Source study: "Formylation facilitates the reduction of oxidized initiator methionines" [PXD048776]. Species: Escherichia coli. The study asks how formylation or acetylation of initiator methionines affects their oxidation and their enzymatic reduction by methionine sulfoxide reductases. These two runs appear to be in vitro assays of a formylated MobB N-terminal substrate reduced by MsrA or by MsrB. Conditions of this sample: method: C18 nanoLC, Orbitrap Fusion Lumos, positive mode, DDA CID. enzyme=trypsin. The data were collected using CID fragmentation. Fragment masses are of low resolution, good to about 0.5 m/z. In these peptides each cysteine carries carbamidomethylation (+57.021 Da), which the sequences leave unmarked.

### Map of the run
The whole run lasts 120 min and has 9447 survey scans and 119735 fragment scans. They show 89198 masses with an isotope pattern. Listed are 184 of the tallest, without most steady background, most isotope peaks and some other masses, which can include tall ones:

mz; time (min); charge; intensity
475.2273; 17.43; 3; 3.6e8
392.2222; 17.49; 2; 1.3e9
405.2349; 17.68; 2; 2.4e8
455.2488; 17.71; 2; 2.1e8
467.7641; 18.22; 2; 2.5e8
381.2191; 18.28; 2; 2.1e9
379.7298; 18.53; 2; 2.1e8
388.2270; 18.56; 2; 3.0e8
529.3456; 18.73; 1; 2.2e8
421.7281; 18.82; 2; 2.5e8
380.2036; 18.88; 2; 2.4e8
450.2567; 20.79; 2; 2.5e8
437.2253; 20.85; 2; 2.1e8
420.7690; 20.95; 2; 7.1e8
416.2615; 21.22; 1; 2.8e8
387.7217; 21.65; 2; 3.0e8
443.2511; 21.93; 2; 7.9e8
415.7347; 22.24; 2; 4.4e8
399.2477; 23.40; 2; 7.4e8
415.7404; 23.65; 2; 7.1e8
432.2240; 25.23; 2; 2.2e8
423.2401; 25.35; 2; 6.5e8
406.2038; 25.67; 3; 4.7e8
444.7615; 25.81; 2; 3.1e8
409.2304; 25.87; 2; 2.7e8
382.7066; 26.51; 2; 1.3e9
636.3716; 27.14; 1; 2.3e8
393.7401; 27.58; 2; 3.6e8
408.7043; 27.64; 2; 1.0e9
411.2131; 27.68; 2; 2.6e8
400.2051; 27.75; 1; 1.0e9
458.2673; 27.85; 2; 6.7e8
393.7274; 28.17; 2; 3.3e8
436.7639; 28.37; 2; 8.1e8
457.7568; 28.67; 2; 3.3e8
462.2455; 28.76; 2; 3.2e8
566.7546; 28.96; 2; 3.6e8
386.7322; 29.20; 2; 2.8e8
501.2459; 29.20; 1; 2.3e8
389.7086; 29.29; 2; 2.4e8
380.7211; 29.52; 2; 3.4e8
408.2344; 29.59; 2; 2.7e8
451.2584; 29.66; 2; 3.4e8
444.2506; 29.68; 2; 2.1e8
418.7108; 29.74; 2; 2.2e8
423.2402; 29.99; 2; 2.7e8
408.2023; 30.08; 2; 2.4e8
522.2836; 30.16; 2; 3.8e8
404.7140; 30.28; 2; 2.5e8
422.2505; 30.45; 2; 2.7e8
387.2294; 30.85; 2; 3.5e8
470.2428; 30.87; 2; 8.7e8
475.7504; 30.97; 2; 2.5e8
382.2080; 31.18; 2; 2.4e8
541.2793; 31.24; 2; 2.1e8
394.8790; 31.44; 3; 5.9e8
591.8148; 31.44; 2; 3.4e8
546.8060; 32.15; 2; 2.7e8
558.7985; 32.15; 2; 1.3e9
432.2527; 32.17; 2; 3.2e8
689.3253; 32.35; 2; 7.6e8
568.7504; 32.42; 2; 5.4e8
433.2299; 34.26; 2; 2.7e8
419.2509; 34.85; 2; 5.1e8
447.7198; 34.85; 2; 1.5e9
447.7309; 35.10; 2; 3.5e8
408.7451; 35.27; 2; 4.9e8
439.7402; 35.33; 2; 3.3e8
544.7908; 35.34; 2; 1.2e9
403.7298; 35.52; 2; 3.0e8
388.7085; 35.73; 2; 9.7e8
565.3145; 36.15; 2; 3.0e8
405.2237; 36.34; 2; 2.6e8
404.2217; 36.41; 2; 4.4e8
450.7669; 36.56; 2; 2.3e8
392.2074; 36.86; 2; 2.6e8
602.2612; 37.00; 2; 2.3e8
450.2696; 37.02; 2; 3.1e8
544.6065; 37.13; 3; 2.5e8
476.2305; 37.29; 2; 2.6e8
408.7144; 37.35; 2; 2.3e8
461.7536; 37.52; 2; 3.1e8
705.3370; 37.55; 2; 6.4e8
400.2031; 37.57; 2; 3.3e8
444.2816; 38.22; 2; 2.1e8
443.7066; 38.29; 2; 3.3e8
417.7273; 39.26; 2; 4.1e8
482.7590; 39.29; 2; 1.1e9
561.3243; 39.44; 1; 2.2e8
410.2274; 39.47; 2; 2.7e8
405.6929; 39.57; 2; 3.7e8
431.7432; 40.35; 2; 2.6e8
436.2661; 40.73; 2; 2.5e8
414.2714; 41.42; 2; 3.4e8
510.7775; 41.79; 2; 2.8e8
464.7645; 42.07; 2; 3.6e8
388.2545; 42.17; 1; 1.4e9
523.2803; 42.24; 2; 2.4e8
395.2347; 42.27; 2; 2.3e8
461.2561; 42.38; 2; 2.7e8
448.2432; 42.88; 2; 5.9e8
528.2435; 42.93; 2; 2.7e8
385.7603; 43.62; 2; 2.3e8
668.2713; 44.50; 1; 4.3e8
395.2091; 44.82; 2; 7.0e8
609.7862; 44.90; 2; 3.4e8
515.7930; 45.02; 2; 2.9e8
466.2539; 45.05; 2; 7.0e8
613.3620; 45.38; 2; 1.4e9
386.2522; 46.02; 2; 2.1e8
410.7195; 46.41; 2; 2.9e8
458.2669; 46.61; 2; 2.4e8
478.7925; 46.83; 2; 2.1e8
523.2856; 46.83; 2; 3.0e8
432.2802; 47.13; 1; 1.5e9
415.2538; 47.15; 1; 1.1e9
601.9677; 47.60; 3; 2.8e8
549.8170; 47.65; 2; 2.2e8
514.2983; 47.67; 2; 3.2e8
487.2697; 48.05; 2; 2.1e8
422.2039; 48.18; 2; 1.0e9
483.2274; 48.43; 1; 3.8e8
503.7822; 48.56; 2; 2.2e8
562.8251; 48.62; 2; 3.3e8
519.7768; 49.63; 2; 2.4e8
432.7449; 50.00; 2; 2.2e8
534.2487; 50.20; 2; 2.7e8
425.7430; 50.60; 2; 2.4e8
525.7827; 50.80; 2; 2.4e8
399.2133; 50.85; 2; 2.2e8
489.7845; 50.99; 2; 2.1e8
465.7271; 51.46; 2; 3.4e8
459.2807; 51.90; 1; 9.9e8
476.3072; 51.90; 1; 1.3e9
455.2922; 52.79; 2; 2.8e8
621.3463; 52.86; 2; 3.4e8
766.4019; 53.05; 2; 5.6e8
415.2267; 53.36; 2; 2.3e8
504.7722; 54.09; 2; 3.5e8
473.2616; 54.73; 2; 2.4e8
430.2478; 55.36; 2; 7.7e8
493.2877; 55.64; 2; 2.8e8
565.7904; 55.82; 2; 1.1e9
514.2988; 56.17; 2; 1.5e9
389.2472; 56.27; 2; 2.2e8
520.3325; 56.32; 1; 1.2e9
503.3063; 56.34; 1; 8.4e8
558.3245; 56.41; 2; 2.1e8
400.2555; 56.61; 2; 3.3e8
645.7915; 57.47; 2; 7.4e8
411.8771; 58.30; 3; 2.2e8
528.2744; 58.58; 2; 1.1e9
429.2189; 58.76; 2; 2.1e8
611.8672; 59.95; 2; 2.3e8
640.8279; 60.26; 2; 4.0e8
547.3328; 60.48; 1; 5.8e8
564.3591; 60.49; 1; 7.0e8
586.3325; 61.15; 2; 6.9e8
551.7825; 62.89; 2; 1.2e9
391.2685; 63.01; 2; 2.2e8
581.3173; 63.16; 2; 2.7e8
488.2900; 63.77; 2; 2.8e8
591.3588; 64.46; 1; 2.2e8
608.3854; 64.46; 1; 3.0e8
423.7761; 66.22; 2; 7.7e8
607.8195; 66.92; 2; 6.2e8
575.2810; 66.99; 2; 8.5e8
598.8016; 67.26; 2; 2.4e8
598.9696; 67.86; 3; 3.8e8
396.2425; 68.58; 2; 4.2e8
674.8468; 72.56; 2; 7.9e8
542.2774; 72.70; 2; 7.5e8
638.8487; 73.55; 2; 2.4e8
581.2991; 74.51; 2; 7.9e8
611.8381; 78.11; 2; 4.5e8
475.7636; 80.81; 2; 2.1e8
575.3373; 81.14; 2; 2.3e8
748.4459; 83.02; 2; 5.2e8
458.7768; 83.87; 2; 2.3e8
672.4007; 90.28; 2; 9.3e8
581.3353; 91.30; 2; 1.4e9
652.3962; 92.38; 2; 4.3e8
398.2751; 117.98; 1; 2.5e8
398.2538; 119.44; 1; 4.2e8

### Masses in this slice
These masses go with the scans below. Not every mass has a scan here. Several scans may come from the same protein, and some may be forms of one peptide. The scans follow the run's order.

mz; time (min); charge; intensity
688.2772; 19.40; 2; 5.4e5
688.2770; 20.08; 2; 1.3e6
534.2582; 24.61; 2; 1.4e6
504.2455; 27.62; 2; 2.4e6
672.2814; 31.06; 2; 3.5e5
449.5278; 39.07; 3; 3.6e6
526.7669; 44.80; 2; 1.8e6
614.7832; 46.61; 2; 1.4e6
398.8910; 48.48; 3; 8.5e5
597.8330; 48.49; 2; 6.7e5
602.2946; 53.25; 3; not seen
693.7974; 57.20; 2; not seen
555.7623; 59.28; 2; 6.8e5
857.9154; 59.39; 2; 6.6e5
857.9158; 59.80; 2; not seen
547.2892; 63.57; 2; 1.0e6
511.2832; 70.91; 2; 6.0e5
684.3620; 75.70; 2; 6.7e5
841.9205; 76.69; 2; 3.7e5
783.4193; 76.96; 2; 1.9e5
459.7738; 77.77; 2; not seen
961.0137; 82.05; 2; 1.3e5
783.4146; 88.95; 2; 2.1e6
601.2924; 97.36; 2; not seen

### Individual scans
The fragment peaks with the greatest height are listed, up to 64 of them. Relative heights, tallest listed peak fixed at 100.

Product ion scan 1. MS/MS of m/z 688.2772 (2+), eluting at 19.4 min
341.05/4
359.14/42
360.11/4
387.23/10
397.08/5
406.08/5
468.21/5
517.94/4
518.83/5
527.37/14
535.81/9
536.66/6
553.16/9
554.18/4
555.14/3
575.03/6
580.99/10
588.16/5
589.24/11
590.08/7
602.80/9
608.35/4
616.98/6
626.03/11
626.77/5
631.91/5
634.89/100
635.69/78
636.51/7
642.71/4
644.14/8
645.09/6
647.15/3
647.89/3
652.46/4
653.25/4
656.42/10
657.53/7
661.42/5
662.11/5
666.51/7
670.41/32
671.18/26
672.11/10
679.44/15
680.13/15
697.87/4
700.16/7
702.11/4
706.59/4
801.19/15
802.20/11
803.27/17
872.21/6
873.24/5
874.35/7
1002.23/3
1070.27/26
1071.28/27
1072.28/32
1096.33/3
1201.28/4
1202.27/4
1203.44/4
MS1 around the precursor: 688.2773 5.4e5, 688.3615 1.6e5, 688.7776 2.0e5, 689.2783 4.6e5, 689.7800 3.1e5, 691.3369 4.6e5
Interpretation: VVCEATM[Dioxidation]M[Oxidation]CAR
Confidence in the match: 0.25
From: 3-hydroxyacyl-[acyl-carrier-protein] dehydratase FabZ (fabZ, P0A6Q8), if the peptide is right
Interpreted peaks: 341.05 = b3-18, 359.14 = b3, 360.11 = b3 13C, 406.08 = y3, 553.16 = y4, 554.18 = y4 13C, 589.24 = y9^2, 679.44 = precursor-18^2, 680.13 = precursor-17^2

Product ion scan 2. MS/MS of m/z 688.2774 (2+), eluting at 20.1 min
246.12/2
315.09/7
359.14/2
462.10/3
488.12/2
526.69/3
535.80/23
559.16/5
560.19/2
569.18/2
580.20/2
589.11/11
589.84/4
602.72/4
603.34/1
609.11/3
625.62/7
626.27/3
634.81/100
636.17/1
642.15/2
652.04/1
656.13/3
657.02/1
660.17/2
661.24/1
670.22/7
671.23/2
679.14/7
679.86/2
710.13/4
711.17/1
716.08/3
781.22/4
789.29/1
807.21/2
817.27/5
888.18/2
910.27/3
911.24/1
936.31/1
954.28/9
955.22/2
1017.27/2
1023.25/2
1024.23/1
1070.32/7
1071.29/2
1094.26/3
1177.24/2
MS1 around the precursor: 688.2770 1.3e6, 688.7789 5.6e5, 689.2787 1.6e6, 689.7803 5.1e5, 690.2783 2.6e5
Interpretation: VVCEATM[Oxidation]M[Dioxidation]CAR
Confidence in the match: 0.90
From: 3-hydroxyacyl-[acyl-carrier-protein] dehydratase FabZ (fabZ, P0A6Q8)
Interpreted peaks: 359.14 = b3, 488.12 = b4, 559.16 = b5, 560.19 = b5 13C, 589.11 = y9^2, 642.15 = b6-18, 660.17 = b6, 661.24 = b6 13C, 679.14 = precursor-18^2, 716.08 = y5, 807.21 = b7, 817.27 = y6, 888.18 = y7, 1017.27 = y8

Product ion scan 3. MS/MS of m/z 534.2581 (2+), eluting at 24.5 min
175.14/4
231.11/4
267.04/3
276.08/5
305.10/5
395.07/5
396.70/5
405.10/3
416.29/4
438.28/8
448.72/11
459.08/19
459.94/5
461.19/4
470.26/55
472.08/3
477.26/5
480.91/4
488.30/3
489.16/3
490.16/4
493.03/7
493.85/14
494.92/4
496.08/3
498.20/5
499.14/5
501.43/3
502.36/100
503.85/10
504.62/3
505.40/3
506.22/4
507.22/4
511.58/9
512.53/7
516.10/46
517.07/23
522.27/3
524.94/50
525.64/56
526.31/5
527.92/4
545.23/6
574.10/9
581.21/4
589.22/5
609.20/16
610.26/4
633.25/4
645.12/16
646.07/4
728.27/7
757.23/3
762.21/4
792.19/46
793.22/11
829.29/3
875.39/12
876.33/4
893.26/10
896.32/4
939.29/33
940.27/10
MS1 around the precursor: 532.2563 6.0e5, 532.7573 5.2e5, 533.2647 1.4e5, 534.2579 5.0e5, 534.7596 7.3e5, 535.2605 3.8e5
Interpretation: KFFADM[Oxidation]HR
Confidence in the match: 0.99
From: Oxygen-insensitive NAD(P)H nitroreductase (nfsB, P38489)
Interpreted peaks: 175.14 = y1, 276.08 = b2, 395.07 = a3, 405.10 = b3-18, 459.08 = y3, 459.94 = y3 13C, 470.26 = y7^2, 524.94 = precursor-18^2, 574.10 = y4, 581.21 = a5, 609.20 = b5, 610.26 = b5 13C, 645.12 = y5, 646.07 = y5 13C, 792.19 = y6, 793.22 = y6 13C, 875.39 = b7-18, 893.26 = b7, 939.29 = y7, 940.27 = y7 13C

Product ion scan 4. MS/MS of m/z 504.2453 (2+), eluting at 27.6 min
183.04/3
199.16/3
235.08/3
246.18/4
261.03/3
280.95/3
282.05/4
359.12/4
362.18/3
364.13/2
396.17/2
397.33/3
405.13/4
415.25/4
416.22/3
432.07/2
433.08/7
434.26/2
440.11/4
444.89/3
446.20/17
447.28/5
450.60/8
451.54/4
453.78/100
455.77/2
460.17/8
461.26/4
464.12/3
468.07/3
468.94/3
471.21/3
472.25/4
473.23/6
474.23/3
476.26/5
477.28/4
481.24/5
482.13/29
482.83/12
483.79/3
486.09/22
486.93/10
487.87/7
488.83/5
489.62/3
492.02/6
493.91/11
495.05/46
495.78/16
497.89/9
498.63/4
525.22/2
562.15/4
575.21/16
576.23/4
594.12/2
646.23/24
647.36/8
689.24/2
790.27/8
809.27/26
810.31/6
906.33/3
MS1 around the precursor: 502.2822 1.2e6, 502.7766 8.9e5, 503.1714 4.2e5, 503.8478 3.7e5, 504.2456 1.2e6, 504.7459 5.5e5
Interpretation: TPM[Dioxidation]AESIAR
Confidence in the match: 0.90
From: Oxidoreductase UcpA (ucpA, Q8XBJ4)
Interpreted peaks: 199.16 = b2, 246.18 = y2, 359.12 = y3, 362.18 = b3, 433.08 = b4, 434.26 = b4 13C, 446.20 = y4, 447.28 = y4 13C, 453.78 = y8^2, 495.05 = precursor-18^2, 562.15 = b5, 575.21 = y5, 576.23 = y5 13C, 646.23 = y6, 647.36 = y6 13C, 809.27 = y7, 810.31 = y7 13C, 906.33 = y8

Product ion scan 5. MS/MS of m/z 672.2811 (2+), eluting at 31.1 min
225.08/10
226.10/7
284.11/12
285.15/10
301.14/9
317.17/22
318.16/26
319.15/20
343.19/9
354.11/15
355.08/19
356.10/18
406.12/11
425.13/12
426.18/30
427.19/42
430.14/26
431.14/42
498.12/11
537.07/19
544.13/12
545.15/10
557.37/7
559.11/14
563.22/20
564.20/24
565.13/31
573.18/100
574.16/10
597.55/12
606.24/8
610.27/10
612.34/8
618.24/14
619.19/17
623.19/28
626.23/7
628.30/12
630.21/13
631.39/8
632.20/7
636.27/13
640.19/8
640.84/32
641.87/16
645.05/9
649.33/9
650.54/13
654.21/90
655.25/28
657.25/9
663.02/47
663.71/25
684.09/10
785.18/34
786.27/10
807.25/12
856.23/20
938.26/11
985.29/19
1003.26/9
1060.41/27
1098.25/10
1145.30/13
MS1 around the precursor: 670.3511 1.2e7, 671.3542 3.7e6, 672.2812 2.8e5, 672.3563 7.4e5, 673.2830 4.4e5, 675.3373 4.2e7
Relative to scan 2, the neutral mass is about 31.99 Da lighter. The peaks in common include scan 2's b5 and b7. Shifted by that mass, divided by the ion's charge: scan 2's y5 to 684.09, y6 to 785.18, y7 to 856.23, y8 to 985.29, y9^2 to 573.18.
Interpretation: VVCEATM[Oxidation]MCAR
Confidence in the match: 0.95
From: 3-hydroxyacyl-[acyl-carrier-protein] dehydratase FabZ (fabZ, P0A6Q8)
Interpreted peaks: 406.12 = y3, 537.07 = y4, 559.11 = b5, 573.18 = y9^2, 663.02 = precursor-18^2, 684.09 = y5, 785.18 = y6, 786.27 = y6 13C, 807.25 = b7, 856.23 = y7, 938.26 = b8, 985.29 = y8, 1098.25 = b9, 1145.30 = y9

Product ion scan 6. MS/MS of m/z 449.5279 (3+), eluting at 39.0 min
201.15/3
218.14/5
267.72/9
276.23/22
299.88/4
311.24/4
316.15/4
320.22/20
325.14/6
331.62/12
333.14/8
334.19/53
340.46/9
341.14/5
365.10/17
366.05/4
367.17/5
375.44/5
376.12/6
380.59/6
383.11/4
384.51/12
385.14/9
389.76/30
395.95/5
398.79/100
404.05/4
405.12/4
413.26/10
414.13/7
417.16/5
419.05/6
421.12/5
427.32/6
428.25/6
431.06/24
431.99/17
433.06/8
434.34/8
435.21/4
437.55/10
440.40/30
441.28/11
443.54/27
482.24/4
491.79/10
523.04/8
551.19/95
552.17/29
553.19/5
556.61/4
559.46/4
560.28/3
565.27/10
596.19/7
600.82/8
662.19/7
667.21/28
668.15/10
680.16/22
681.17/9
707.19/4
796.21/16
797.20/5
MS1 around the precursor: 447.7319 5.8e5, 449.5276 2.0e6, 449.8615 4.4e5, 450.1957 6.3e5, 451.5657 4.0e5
Interpretation: DLHDDAEWM[Oxidation]AK
Confidence in the match: 0.99
From: Oxygen-insensitive NAD(P)H nitroreductase (nfsB, P38489)
Interpreted peaks: 218.14 = y2, 276.23 = y4^2, 331.62 = y5-18^2, 334.19 = b6^2, 340.46 = y5^2, 365.10 = y3, 376.12 = y6^2, 389.76 = b7-18^2, 398.79 = b7^2, 443.54 = precursor-18^3, 491.79 = b8^2, 551.19 = y4, 552.17 = y4 13C, 565.27 = b9^2, 596.19 = b5, 600.82 = b10^2, 667.21 = b6, 668.15 = b6 13C, 680.16 = y5, 681.17 = y5 13C, 796.21 = b7, 797.20 = b7 13C

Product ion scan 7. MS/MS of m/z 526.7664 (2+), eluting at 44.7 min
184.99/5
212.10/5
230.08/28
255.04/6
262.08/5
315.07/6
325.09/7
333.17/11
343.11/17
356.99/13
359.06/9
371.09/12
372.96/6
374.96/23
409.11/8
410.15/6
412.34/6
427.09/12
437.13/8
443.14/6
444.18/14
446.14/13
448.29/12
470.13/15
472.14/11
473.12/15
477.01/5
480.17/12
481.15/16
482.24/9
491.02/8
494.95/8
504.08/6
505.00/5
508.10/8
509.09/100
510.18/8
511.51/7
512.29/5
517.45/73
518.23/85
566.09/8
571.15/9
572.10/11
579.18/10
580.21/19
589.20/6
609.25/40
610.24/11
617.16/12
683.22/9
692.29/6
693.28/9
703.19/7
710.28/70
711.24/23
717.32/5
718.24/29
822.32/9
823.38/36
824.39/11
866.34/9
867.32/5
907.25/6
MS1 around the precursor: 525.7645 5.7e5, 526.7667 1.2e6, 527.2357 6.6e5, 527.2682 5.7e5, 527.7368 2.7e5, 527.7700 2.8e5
Interpretation: DNLTYIADK
Confidence in the match: 0.99
From: Protein MalY (malY, P23256)
Interpreted peaks: 212.10 = b2-18, 230.08 = b2, 262.08 = y2, 325.09 = b3-18, 333.17 = y3, 343.11 = b3, 412.34 = y7^2, 427.09 = b4-17, 444.18 = b4, 446.14 = y4, 517.45 = precursor-18^2, 579.18 = a5, 589.20 = b5-18, 609.25 = y5, 610.24 = y5 13C, 693.28 = y6-17, 703.19 = b6-17, 710.28 = y6, 711.24 = y6 13C, 823.38 = y7, 824.39 = y7 13C

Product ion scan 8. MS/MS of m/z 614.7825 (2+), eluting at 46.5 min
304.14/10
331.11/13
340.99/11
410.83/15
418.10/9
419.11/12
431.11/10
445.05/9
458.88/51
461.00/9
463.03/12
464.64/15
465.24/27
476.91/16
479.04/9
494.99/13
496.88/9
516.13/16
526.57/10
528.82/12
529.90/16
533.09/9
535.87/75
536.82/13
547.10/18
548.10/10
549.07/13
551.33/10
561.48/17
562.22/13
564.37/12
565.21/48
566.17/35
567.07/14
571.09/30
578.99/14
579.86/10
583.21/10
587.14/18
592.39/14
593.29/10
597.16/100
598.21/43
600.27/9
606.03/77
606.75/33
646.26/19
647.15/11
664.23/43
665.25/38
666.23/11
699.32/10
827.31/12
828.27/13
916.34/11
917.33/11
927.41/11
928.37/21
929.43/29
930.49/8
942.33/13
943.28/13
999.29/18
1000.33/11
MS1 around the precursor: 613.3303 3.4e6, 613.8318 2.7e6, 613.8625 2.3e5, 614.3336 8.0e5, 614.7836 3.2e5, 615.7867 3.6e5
Interpretation: SAAGNYVFN[Deamidated]ER
Confidence in the match: 0.70
From: Oxygen-insensitive NAD(P)H nitroreductase (nfsB, P38489), if the peptide is right
Interpreted peaks: 304.14 = y2, 419.11 = y3, 535.87 = y9^2, 547.10 = b6-17, 564.37 = b6, 606.03 = precursor-18^2, 606.75 = precursor-17^2, 646.26 = b7-17, 665.25 = y5, 666.23 = y5 13C, 828.27 = y6, 942.33 = y7, 999.29 = y8, 1000.33 = y8 13C

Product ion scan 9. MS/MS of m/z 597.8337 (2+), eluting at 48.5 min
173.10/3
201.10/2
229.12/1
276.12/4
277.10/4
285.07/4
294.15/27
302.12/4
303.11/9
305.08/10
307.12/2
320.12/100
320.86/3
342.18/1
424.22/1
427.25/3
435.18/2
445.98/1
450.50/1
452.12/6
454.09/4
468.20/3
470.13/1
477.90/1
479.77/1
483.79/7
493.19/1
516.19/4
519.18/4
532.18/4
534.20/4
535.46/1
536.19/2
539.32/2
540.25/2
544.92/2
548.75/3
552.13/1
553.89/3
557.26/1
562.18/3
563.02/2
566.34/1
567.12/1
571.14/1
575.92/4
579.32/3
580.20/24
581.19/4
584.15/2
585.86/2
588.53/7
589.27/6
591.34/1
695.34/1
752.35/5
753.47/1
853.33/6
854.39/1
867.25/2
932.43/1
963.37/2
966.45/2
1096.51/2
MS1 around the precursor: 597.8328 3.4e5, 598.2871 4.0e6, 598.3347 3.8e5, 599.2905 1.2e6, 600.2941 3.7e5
Interpretation: DIITGVGAHVGR
Confidence in the match: 0.90
From: DNA-binding transcriptional repressor Mlc (mlc, P50456)
Interpreted peaks: 427.25 = y9^2, 468.20 = y4, 483.79 = y10^2, 540.25 = y11^2, 579.32 = y6-17, 752.35 = y8, 753.47 = y8 13C, 853.33 = y9, 854.39 = y9 13C, 966.45 = y10

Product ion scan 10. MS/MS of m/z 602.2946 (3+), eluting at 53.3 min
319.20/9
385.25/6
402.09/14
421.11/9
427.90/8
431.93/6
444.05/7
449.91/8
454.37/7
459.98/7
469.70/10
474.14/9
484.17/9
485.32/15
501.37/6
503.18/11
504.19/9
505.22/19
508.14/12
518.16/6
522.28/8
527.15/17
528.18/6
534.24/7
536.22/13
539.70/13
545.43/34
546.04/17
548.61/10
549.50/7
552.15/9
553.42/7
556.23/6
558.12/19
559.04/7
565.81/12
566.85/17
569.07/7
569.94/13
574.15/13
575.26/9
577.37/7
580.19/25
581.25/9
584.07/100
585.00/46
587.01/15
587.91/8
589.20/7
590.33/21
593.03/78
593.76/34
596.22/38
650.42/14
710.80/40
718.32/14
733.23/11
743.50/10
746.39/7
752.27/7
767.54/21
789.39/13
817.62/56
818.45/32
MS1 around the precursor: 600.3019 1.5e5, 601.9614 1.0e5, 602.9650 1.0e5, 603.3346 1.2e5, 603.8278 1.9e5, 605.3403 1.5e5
Interpretation: VKVEHADEYDLWGSR with an M+1 precursor
Confidence in the match: 0.25
From: Ribosomal protein uS12 methylthiotransferase RimO (rimO, P0AEI5), if the peptide is right
Interpreted peaks: 319.20 = y3, 505.22 = y4, 536.22 = b9^2, 593.76 = b10^2, 596.22 = precursor-18^3, 650.42 = b11^2, 733.23 = y6, 743.50 = b12^2

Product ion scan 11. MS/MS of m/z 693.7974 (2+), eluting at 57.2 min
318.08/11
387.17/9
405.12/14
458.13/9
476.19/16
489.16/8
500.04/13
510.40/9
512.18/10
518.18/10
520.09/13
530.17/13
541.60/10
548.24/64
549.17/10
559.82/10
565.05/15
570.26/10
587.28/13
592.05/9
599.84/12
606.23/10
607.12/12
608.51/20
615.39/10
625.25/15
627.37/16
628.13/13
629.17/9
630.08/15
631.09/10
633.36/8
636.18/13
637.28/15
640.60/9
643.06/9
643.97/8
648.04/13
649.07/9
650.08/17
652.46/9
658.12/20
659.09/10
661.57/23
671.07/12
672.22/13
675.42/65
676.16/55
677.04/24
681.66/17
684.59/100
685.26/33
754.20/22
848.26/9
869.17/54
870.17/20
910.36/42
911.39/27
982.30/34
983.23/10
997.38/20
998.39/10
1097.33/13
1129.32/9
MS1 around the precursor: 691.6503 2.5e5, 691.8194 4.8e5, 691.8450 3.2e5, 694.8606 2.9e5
Interpretation: LGSFLDM[Oxidation]SDDDR
Confidence in the match: 0.99
From: Oxidoreductase UcpA (ucpA, Q8XBJ4)
Interpreted peaks: 387.17 = b4-18, 405.12 = y3 or b4, 518.18 = b5, 520.09 = y4, 607.12 = y5, 633.36 = b6, 637.28 = y11^2, 684.59 = precursor-18^2, 754.20 = y6, 869.17 = y7, 870.17 = y7 13C, 982.30 = y8, 983.23 = y8 13C, 1097.33 = b10, 1129.32 = y9

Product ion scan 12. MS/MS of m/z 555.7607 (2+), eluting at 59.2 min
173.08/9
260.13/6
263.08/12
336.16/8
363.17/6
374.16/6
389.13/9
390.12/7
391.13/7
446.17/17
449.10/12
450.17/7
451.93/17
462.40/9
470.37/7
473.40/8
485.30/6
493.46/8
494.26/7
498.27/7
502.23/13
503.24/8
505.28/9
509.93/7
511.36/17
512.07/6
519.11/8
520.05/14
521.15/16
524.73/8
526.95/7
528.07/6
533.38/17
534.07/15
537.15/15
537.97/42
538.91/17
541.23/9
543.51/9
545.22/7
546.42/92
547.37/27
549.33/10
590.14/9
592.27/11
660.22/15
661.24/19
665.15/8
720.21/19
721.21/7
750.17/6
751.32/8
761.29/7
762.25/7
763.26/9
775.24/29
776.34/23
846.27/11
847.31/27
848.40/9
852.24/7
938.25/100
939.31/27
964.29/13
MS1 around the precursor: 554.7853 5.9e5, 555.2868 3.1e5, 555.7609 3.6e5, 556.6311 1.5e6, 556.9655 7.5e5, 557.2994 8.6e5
Interpretation: TAM[Dioxidation]DDVWLK
Confidence in the match: 0.90
From: Oxygen-insensitive NAD(P)H nitroreductase (nfsB, P38489)
Interpreted peaks: 173.08 = b2, 260.13 = y2, 446.17 = y3, 505.28 = y8^2, 545.22 = y4, 546.42 = precursor-18^2, 660.22 = y5, 665.15 = b6, 775.24 = y6, 938.25 = y7, 939.31 = y7 13C, 964.29 = b8

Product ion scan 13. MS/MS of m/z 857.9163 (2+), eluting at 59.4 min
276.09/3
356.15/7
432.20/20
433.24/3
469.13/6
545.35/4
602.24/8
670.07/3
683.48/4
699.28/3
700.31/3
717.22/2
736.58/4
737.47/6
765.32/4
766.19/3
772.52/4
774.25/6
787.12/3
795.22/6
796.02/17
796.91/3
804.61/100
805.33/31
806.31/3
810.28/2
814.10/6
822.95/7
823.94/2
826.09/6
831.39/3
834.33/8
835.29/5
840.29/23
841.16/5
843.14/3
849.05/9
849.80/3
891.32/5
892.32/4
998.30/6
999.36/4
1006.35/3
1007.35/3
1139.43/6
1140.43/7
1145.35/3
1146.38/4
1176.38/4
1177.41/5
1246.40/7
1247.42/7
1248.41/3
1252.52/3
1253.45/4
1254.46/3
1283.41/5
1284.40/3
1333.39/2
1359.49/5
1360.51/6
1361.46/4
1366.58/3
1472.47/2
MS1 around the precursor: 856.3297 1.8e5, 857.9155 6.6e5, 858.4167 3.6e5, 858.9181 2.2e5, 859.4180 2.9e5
Interpretation: NQILTM[Dioxidation]GCYGIGVTR
Confidence in the match: 0.90
From: Proline--tRNA ligase (proS, P16659)
Interpreted peaks: 276.09 = y2, 356.15 = b3, 432.20 = y4, 433.24 = y4 13C, 469.13 = b4, 545.35 = y5, 602.24 = y6, 765.32 = y7, 766.19 = y7 13C, 849.05 = precursor-18^2, 1145.35 = y10, 1246.40 = y11, 1283.41 = b11, 1284.40 = b11 13C, 1359.49 = y12, 1360.51 = y12 13C

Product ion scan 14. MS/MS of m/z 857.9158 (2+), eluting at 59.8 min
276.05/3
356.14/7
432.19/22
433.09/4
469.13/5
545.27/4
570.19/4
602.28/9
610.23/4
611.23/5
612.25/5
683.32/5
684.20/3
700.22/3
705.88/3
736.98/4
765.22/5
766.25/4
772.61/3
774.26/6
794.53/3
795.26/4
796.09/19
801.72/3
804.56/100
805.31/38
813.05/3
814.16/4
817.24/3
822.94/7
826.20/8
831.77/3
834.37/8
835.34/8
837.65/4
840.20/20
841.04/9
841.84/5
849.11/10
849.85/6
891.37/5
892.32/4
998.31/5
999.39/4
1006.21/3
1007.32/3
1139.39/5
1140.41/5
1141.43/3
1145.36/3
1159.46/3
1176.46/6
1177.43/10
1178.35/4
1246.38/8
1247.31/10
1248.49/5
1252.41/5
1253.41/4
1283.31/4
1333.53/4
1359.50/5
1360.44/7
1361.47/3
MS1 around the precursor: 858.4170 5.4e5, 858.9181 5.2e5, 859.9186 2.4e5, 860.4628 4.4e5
Interpretation: NQILTM[Dioxidation]GCYGIGVTR
Confidence in the match: 0.35
From: Proline--tRNA ligase (proS, P16659), if the peptide is right
Interpreted peaks: 276.05 = y2, 356.14 = b3, 432.19 = y4, 433.09 = y4 13C, 469.13 = b4, 545.27 = y5, 570.19 = b5, 602.28 = y6, 849.11 = precursor-18^2, 1145.36 = y10, 1359.50 = y12

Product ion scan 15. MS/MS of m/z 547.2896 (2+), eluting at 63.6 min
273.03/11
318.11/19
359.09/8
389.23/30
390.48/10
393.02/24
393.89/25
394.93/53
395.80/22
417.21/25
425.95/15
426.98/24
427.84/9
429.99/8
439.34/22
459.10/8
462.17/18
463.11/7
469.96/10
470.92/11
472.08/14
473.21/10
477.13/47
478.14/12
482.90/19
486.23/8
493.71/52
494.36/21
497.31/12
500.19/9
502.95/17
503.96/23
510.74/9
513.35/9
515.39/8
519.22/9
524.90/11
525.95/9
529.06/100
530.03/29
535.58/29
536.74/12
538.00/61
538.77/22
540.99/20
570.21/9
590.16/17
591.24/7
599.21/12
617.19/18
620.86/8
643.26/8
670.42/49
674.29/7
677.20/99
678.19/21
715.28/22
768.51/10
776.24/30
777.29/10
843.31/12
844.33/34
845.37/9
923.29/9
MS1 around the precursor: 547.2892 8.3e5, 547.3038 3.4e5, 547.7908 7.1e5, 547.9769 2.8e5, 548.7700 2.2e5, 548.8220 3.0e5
Interpretation: IGFVSLGCP[Oxidation]K
Confidence in the match: 0.75
From: Ribosomal protein uS12 methylthiotransferase RimO (rimO, P0AEI5), if the peptide is right
Interpreted peaks: 318.11 = b3, 417.21 = b4, 459.10 = y4-18, 462.17 = y8^2, 477.13 = y4, 478.14 = y4 13C, 486.23 = b5-18, 538.00 = precursor-18^2, 590.16 = y5, 591.24 = y5 13C, 617.19 = b6, 674.29 = b7, 677.20 = y6, 678.19 = y6 13C, 776.24 = y7, 777.29 = y7 13C, 923.29 = y8

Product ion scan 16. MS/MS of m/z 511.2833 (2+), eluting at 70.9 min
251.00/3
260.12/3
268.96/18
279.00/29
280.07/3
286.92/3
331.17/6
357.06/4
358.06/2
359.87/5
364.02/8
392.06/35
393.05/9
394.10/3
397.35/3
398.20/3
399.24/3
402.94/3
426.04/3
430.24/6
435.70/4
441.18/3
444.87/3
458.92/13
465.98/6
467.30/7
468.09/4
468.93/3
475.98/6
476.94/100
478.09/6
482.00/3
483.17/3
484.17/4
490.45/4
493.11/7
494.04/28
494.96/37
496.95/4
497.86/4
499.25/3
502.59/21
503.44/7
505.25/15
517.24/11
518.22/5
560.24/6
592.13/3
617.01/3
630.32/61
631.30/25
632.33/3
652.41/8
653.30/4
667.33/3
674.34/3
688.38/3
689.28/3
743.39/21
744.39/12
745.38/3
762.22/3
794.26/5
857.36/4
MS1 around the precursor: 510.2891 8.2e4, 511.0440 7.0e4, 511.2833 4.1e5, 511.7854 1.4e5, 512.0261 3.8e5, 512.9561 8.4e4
Interpretation: M[Dioxidation]DIISVALK
Confidence in the match: 0.90
From: Oxygen-insensitive NAD(P)H nitroreductase (nfsB, P38489)
Interpreted peaks: 251.00 = a2, 260.12 = y2, 279.00 = b2, 331.17 = y3, 364.02 = a3, 392.06 = b3, 393.05 = b3 13C, 430.24 = y4, 499.25 = y5-18, 505.25 = b4, 517.24 = y5, 592.13 = b5, 630.32 = y6, 631.30 = y6 13C, 743.39 = y7, 744.39 = y7 13C, 762.22 = b7, 857.36 = b8-18

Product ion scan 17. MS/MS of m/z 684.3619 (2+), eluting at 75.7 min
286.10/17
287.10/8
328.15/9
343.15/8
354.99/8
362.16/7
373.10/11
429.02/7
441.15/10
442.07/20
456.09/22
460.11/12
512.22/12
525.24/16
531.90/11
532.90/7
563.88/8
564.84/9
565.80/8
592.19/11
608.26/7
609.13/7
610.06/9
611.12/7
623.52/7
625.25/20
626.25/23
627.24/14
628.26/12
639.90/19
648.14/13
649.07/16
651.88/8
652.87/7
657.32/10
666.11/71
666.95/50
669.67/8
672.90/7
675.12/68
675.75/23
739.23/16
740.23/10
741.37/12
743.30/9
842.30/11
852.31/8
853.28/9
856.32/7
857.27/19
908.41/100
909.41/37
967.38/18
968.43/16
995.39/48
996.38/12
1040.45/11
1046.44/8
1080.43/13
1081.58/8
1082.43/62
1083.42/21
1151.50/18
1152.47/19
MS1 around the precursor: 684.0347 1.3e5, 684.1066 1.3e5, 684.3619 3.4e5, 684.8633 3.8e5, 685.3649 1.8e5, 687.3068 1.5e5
Interpretation: DGLSSPSVLALTAH
Confidence in the match: 0.99
From: Protein MalY (malY, P23256)
Interpreted peaks: 286.10 = b3, 328.15 = y3, 354.99 = b4-18, 373.10 = b4, 441.15 = y4, 442.07 = b5-18, 460.11 = b5, 512.22 = y5, 608.26 = y6-17, 625.25 = y6, 626.25 = b7-18, 675.12 = precursor-18^2, 743.30 = b8, 856.32 = b9, 908.41 = y9, 909.41 = y9 13C, 995.39 = y10, 996.38 = y10 13C, 1040.45 = b11, 1082.43 = y11, 1083.42 = y11 13C

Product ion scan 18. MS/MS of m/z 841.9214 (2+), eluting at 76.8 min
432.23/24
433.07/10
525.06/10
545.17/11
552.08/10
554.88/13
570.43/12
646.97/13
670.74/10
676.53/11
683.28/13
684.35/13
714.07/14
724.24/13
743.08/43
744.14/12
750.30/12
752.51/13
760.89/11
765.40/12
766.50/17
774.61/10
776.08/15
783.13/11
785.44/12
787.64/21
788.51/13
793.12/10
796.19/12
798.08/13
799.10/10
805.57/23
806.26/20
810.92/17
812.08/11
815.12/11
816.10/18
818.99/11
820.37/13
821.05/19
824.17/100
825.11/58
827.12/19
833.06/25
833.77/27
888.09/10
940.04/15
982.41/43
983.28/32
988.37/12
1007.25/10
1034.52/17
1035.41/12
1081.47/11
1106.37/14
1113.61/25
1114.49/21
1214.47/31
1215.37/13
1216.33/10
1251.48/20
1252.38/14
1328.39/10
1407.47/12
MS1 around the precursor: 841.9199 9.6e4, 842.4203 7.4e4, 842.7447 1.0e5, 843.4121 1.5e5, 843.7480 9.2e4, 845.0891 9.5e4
Relative to scan 13, this peptide measures about 31.99 Da lighter. Shared peaks include that scan's y4, y5 and y7. Moved by the same mass: scan 13's b11 to 1251.48, y10 to 1113.61, y11 to 1214.47.
Interpretation: NQILTMGCYGIGVTR
Confidence in the match: 0.99
From: Proline--tRNA ligase (proS, P16659)
Interpreted peaks: 432.23 = y4, 545.17 = y5, 683.28 = b6-18, 684.35 = b6-17, 765.40 = y7, 833.06 = precursor-18^2, 982.41 = y9, 983.28 = y9 13C, 1081.47 = b9, 1113.61 = y10, 1114.49 = y10 13C, 1214.47 = y11, 1215.37 = y11 13C, 1251.48 = b11, 1252.38 = b11 13C

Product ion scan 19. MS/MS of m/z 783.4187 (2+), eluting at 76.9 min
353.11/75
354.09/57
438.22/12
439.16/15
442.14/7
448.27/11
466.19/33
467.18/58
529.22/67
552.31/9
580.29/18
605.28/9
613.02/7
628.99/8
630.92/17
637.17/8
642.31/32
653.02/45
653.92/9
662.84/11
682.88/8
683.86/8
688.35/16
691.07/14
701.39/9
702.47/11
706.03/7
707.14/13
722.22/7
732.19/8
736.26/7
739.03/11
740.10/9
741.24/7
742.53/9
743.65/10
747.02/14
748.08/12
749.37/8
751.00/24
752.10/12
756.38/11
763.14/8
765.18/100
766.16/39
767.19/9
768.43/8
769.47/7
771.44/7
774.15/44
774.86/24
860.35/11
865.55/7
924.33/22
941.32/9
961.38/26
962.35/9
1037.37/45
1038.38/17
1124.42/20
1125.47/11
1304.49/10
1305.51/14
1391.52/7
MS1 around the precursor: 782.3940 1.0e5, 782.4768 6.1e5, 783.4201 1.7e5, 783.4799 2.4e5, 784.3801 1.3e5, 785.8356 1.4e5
Interpretation: LASGLYTW[Dioxidation]LPTGVR
Confidence in the match: 0.90
From: Proline--tRNA ligase (proS, P16659)
Interpreted peaks: 442.14 = b5, 529.22 = y5, 605.28 = b6, 642.31 = y6, 688.35 = b7-18, 774.15 = precursor-18^2, 860.35 = y7, 924.33 = b8, 961.38 = y8, 962.35 = y8 13C, 1037.37 = b9, 1038.38 = b9 13C, 1124.42 = y9, 1125.47 = y9 13C, 1391.52 = b13

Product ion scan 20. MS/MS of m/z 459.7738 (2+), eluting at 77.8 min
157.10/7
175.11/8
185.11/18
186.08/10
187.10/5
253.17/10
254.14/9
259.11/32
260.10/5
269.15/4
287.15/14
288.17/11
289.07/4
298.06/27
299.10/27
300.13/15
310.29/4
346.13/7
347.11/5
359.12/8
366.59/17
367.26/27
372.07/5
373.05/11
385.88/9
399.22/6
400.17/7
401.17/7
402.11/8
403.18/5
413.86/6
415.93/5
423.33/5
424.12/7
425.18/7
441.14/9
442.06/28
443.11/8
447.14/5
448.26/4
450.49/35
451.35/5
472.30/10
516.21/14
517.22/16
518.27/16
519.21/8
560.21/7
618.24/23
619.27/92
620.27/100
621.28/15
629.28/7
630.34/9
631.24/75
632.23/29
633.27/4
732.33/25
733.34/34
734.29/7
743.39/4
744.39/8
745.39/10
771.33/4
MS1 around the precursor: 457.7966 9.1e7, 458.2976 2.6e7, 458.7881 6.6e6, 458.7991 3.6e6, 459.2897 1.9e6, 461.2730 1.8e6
Interpretation: GEIFLALR
Confidence in the match: 0.99
From: DNA-binding transcriptional repressor Mlc (mlc, P50456)
Interpreted peaks: 157.10 = y1-18, 175.11 = y1, 310.29 = y5^2, 359.12 = y3, 447.14 = b4, 450.49 = precursor-18^2, 472.30 = y4, 560.21 = b5, 619.27 = y5, 631.24 = b6, 632.23 = b6 13C, 732.33 = y6, 744.39 = b7

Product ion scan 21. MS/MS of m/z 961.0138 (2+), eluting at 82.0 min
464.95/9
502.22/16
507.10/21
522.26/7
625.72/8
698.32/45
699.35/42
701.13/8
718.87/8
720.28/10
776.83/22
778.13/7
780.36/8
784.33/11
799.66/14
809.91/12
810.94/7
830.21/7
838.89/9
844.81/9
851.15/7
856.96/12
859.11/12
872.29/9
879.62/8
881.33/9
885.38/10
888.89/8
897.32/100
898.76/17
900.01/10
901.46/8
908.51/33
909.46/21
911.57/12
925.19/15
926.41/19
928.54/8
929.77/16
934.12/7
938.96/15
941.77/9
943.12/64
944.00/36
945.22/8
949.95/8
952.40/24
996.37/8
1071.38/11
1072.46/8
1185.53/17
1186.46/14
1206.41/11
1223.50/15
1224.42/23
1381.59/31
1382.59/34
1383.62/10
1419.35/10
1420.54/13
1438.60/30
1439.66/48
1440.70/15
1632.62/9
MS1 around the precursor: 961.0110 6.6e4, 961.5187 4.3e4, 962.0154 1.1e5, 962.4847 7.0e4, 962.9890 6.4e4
Interpretation: AGPGSLGPVNM[Dioxidation]PIPVVIDR
Confidence in the match: 0.90
From: Proline--tRNA ligase (proS, P16659)
Interpreted peaks: 502.22 = y4, 522.26 = b7-18, 698.32 = y6, 720.28 = y13^2, 776.83 = y14^2, 897.32 = y17^2, 908.51 = y8, 909.46 = y8 13C, 996.37 = b11-17, 1071.38 = y9, 1072.46 = y9 13C, 1185.53 = y10, 1186.46 = y10 13C, 1206.41 = b13-17, 1223.50 = b13, 1381.59 = y12, 1382.59 = y12 13C, 1438.60 = y13

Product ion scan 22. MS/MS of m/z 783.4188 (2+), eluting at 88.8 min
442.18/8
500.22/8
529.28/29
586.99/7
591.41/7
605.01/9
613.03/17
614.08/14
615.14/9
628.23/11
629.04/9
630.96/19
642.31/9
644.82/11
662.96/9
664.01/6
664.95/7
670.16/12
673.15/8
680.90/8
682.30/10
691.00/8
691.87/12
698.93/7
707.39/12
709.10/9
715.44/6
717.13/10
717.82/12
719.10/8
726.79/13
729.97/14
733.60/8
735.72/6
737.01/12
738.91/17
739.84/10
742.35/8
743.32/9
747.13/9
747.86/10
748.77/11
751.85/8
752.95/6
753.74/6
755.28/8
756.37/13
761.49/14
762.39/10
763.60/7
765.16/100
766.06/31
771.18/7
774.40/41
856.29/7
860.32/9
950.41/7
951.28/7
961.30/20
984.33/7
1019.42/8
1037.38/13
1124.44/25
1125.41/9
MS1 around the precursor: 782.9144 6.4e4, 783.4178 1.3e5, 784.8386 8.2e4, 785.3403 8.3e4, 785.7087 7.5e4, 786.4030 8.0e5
Same precursor as scan 19, but 12 min later. Shared peaks include scan 19's b5, b9, y5, y6, y7, y8 and y9.
Interpretation: LASGLYTW[Dioxidation]LPTGVR
Confidence in the match: 0.90
From: Proline--tRNA ligase (proS, P16659)
Interpreted peaks: 442.18 = b5, 529.28 = y5, 642.31 = y6, 726.79 = y13^2, 774.40 = precursor-18^2, 860.32 = y7, 961.30 = y8, 1019.42 = b9-18, 1037.38 = b9, 1124.44 = y9, 1125.41 = y9 13C

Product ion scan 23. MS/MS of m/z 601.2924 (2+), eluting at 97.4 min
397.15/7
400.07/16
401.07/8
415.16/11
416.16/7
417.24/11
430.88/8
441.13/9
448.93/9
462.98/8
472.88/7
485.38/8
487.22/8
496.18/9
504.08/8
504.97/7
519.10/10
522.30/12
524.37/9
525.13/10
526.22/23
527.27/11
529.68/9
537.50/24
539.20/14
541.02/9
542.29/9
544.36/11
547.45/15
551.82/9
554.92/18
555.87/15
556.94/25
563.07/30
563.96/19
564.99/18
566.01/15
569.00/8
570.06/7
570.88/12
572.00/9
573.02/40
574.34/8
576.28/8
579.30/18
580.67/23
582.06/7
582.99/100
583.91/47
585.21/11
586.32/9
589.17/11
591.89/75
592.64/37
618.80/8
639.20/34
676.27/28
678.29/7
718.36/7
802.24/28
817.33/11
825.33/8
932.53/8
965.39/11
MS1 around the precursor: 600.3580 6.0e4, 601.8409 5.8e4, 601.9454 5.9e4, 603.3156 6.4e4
Interpretation: LEPGELYYFA
Confidence in the match: 0.98
From: 3-hydroxyacyl-[acyl-carrier-protein] dehydratase FabZ (fabZ, P0A6Q8)
Interpreted peaks: 397.15 = b4, 400.07 = y3, 526.22 = b5, 563.07 = y4, 591.89 = precursor-18^2, 639.20 = b6, 676.27 = y5, 802.24 = b7, 965.39 = b8

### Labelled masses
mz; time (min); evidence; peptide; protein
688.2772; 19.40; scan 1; VVCEATM[Dioxidation]M[Oxidation]CAR (only a guess); fabZ, if the peptide is right
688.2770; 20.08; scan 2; VVCEATM[Oxidation]M[Dioxidation]CAR; fabZ
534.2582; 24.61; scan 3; KFFADM[Oxidation]HR; nfsB
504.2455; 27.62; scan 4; TPM[Dioxidation]AESIAR; ucpA
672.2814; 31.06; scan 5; VVCEATM[Oxidation]MCAR; fabZ
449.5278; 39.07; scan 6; DLHDDAEWM[Oxidation]AK; nfsB
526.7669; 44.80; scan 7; DNLTYIADK; malY
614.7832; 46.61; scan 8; SAAGNYVFN[Deamidated]ER (uncertain); nfsB, if the peptide is right
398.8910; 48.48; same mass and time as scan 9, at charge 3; DIITGVGAHVGR; mlc
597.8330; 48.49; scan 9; DIITGVGAHVGR; mlc
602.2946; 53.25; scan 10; VKVEHADEYDLWGSR with an M+1 precursor (only a guess); rimO, if the peptide is right
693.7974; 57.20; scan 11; LGSFLDM[Oxidation]SDDDR; ucpA
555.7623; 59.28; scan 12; TAM[Dioxidation]DDVWLK; nfsB
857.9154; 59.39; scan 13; NQILTM[Dioxidation]GCYGIGVTR; proS
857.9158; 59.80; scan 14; NQILTM[Dioxidation]GCYGIGVTR (only a guess); proS, if the peptide is right
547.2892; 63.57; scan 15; IGFVSLGCP[Oxidation]K (uncertain); rimO, if the peptide is right
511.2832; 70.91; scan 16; M[Dioxidation]DIISVALK; nfsB
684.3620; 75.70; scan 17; DGLSSPSVLALTAH; malY
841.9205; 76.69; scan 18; NQILTMGCYGIGVTR; proS
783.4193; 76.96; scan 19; LASGLYTW[Dioxidation]LPTGVR; proS
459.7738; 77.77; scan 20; GEIFLALR; mlc
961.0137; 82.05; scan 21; AGPGSLGPVNM[Dioxidation]PIPVVIDR; proS
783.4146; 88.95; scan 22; LASGLYTW[Dioxidation]LPTGVR; proS
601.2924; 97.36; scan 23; LEPGELYYFA; fabZ

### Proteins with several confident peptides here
- Scans 2, 5 and 23: 2 peptides of 3-hydroxyacyl-[acyl-carrier-protein] dehydratase FabZ (fabZ, P0A6Q8). These scans cover residues 85-94 and 137-147 of its 151 residues. Scan 1 may belong here too.
- Scans 3, 6, 12 and 16: 4 peptides of Oxygen-insensitive NAD(P)H nitroreductase (nfsB, P38489). These scans cover residues 1-9, 88-96, 122-129 and 131-141 of its 217 residues. Scan 8 may belong here too.
- Scans 4 and 11: 2 peptides of Oxidoreductase UcpA (ucpA, Q8XBJ4). These scans cover residues 95-106 and 190-198 of its 263 residues.
- Scans 7 and 17: 2 peptides of Protein MalY (malY, P23256). These scans cover residues 264-277 and 297-305 of its 390 residues.
- Scans 9 and 20: 2 peptides of DNA-binding transcriptional repressor Mlc (mlc, P50456). These scans cover residues 95-102 and 313-324 of its 406 residues.
- Scans 13, 18, 19, 21 and 22: 3 peptides of Proline--tRNA ligase (proS, P16659). These scans cover residues 35-48, 333-351 and 436-450 of its 572 residues. Scan 14 may belong here too.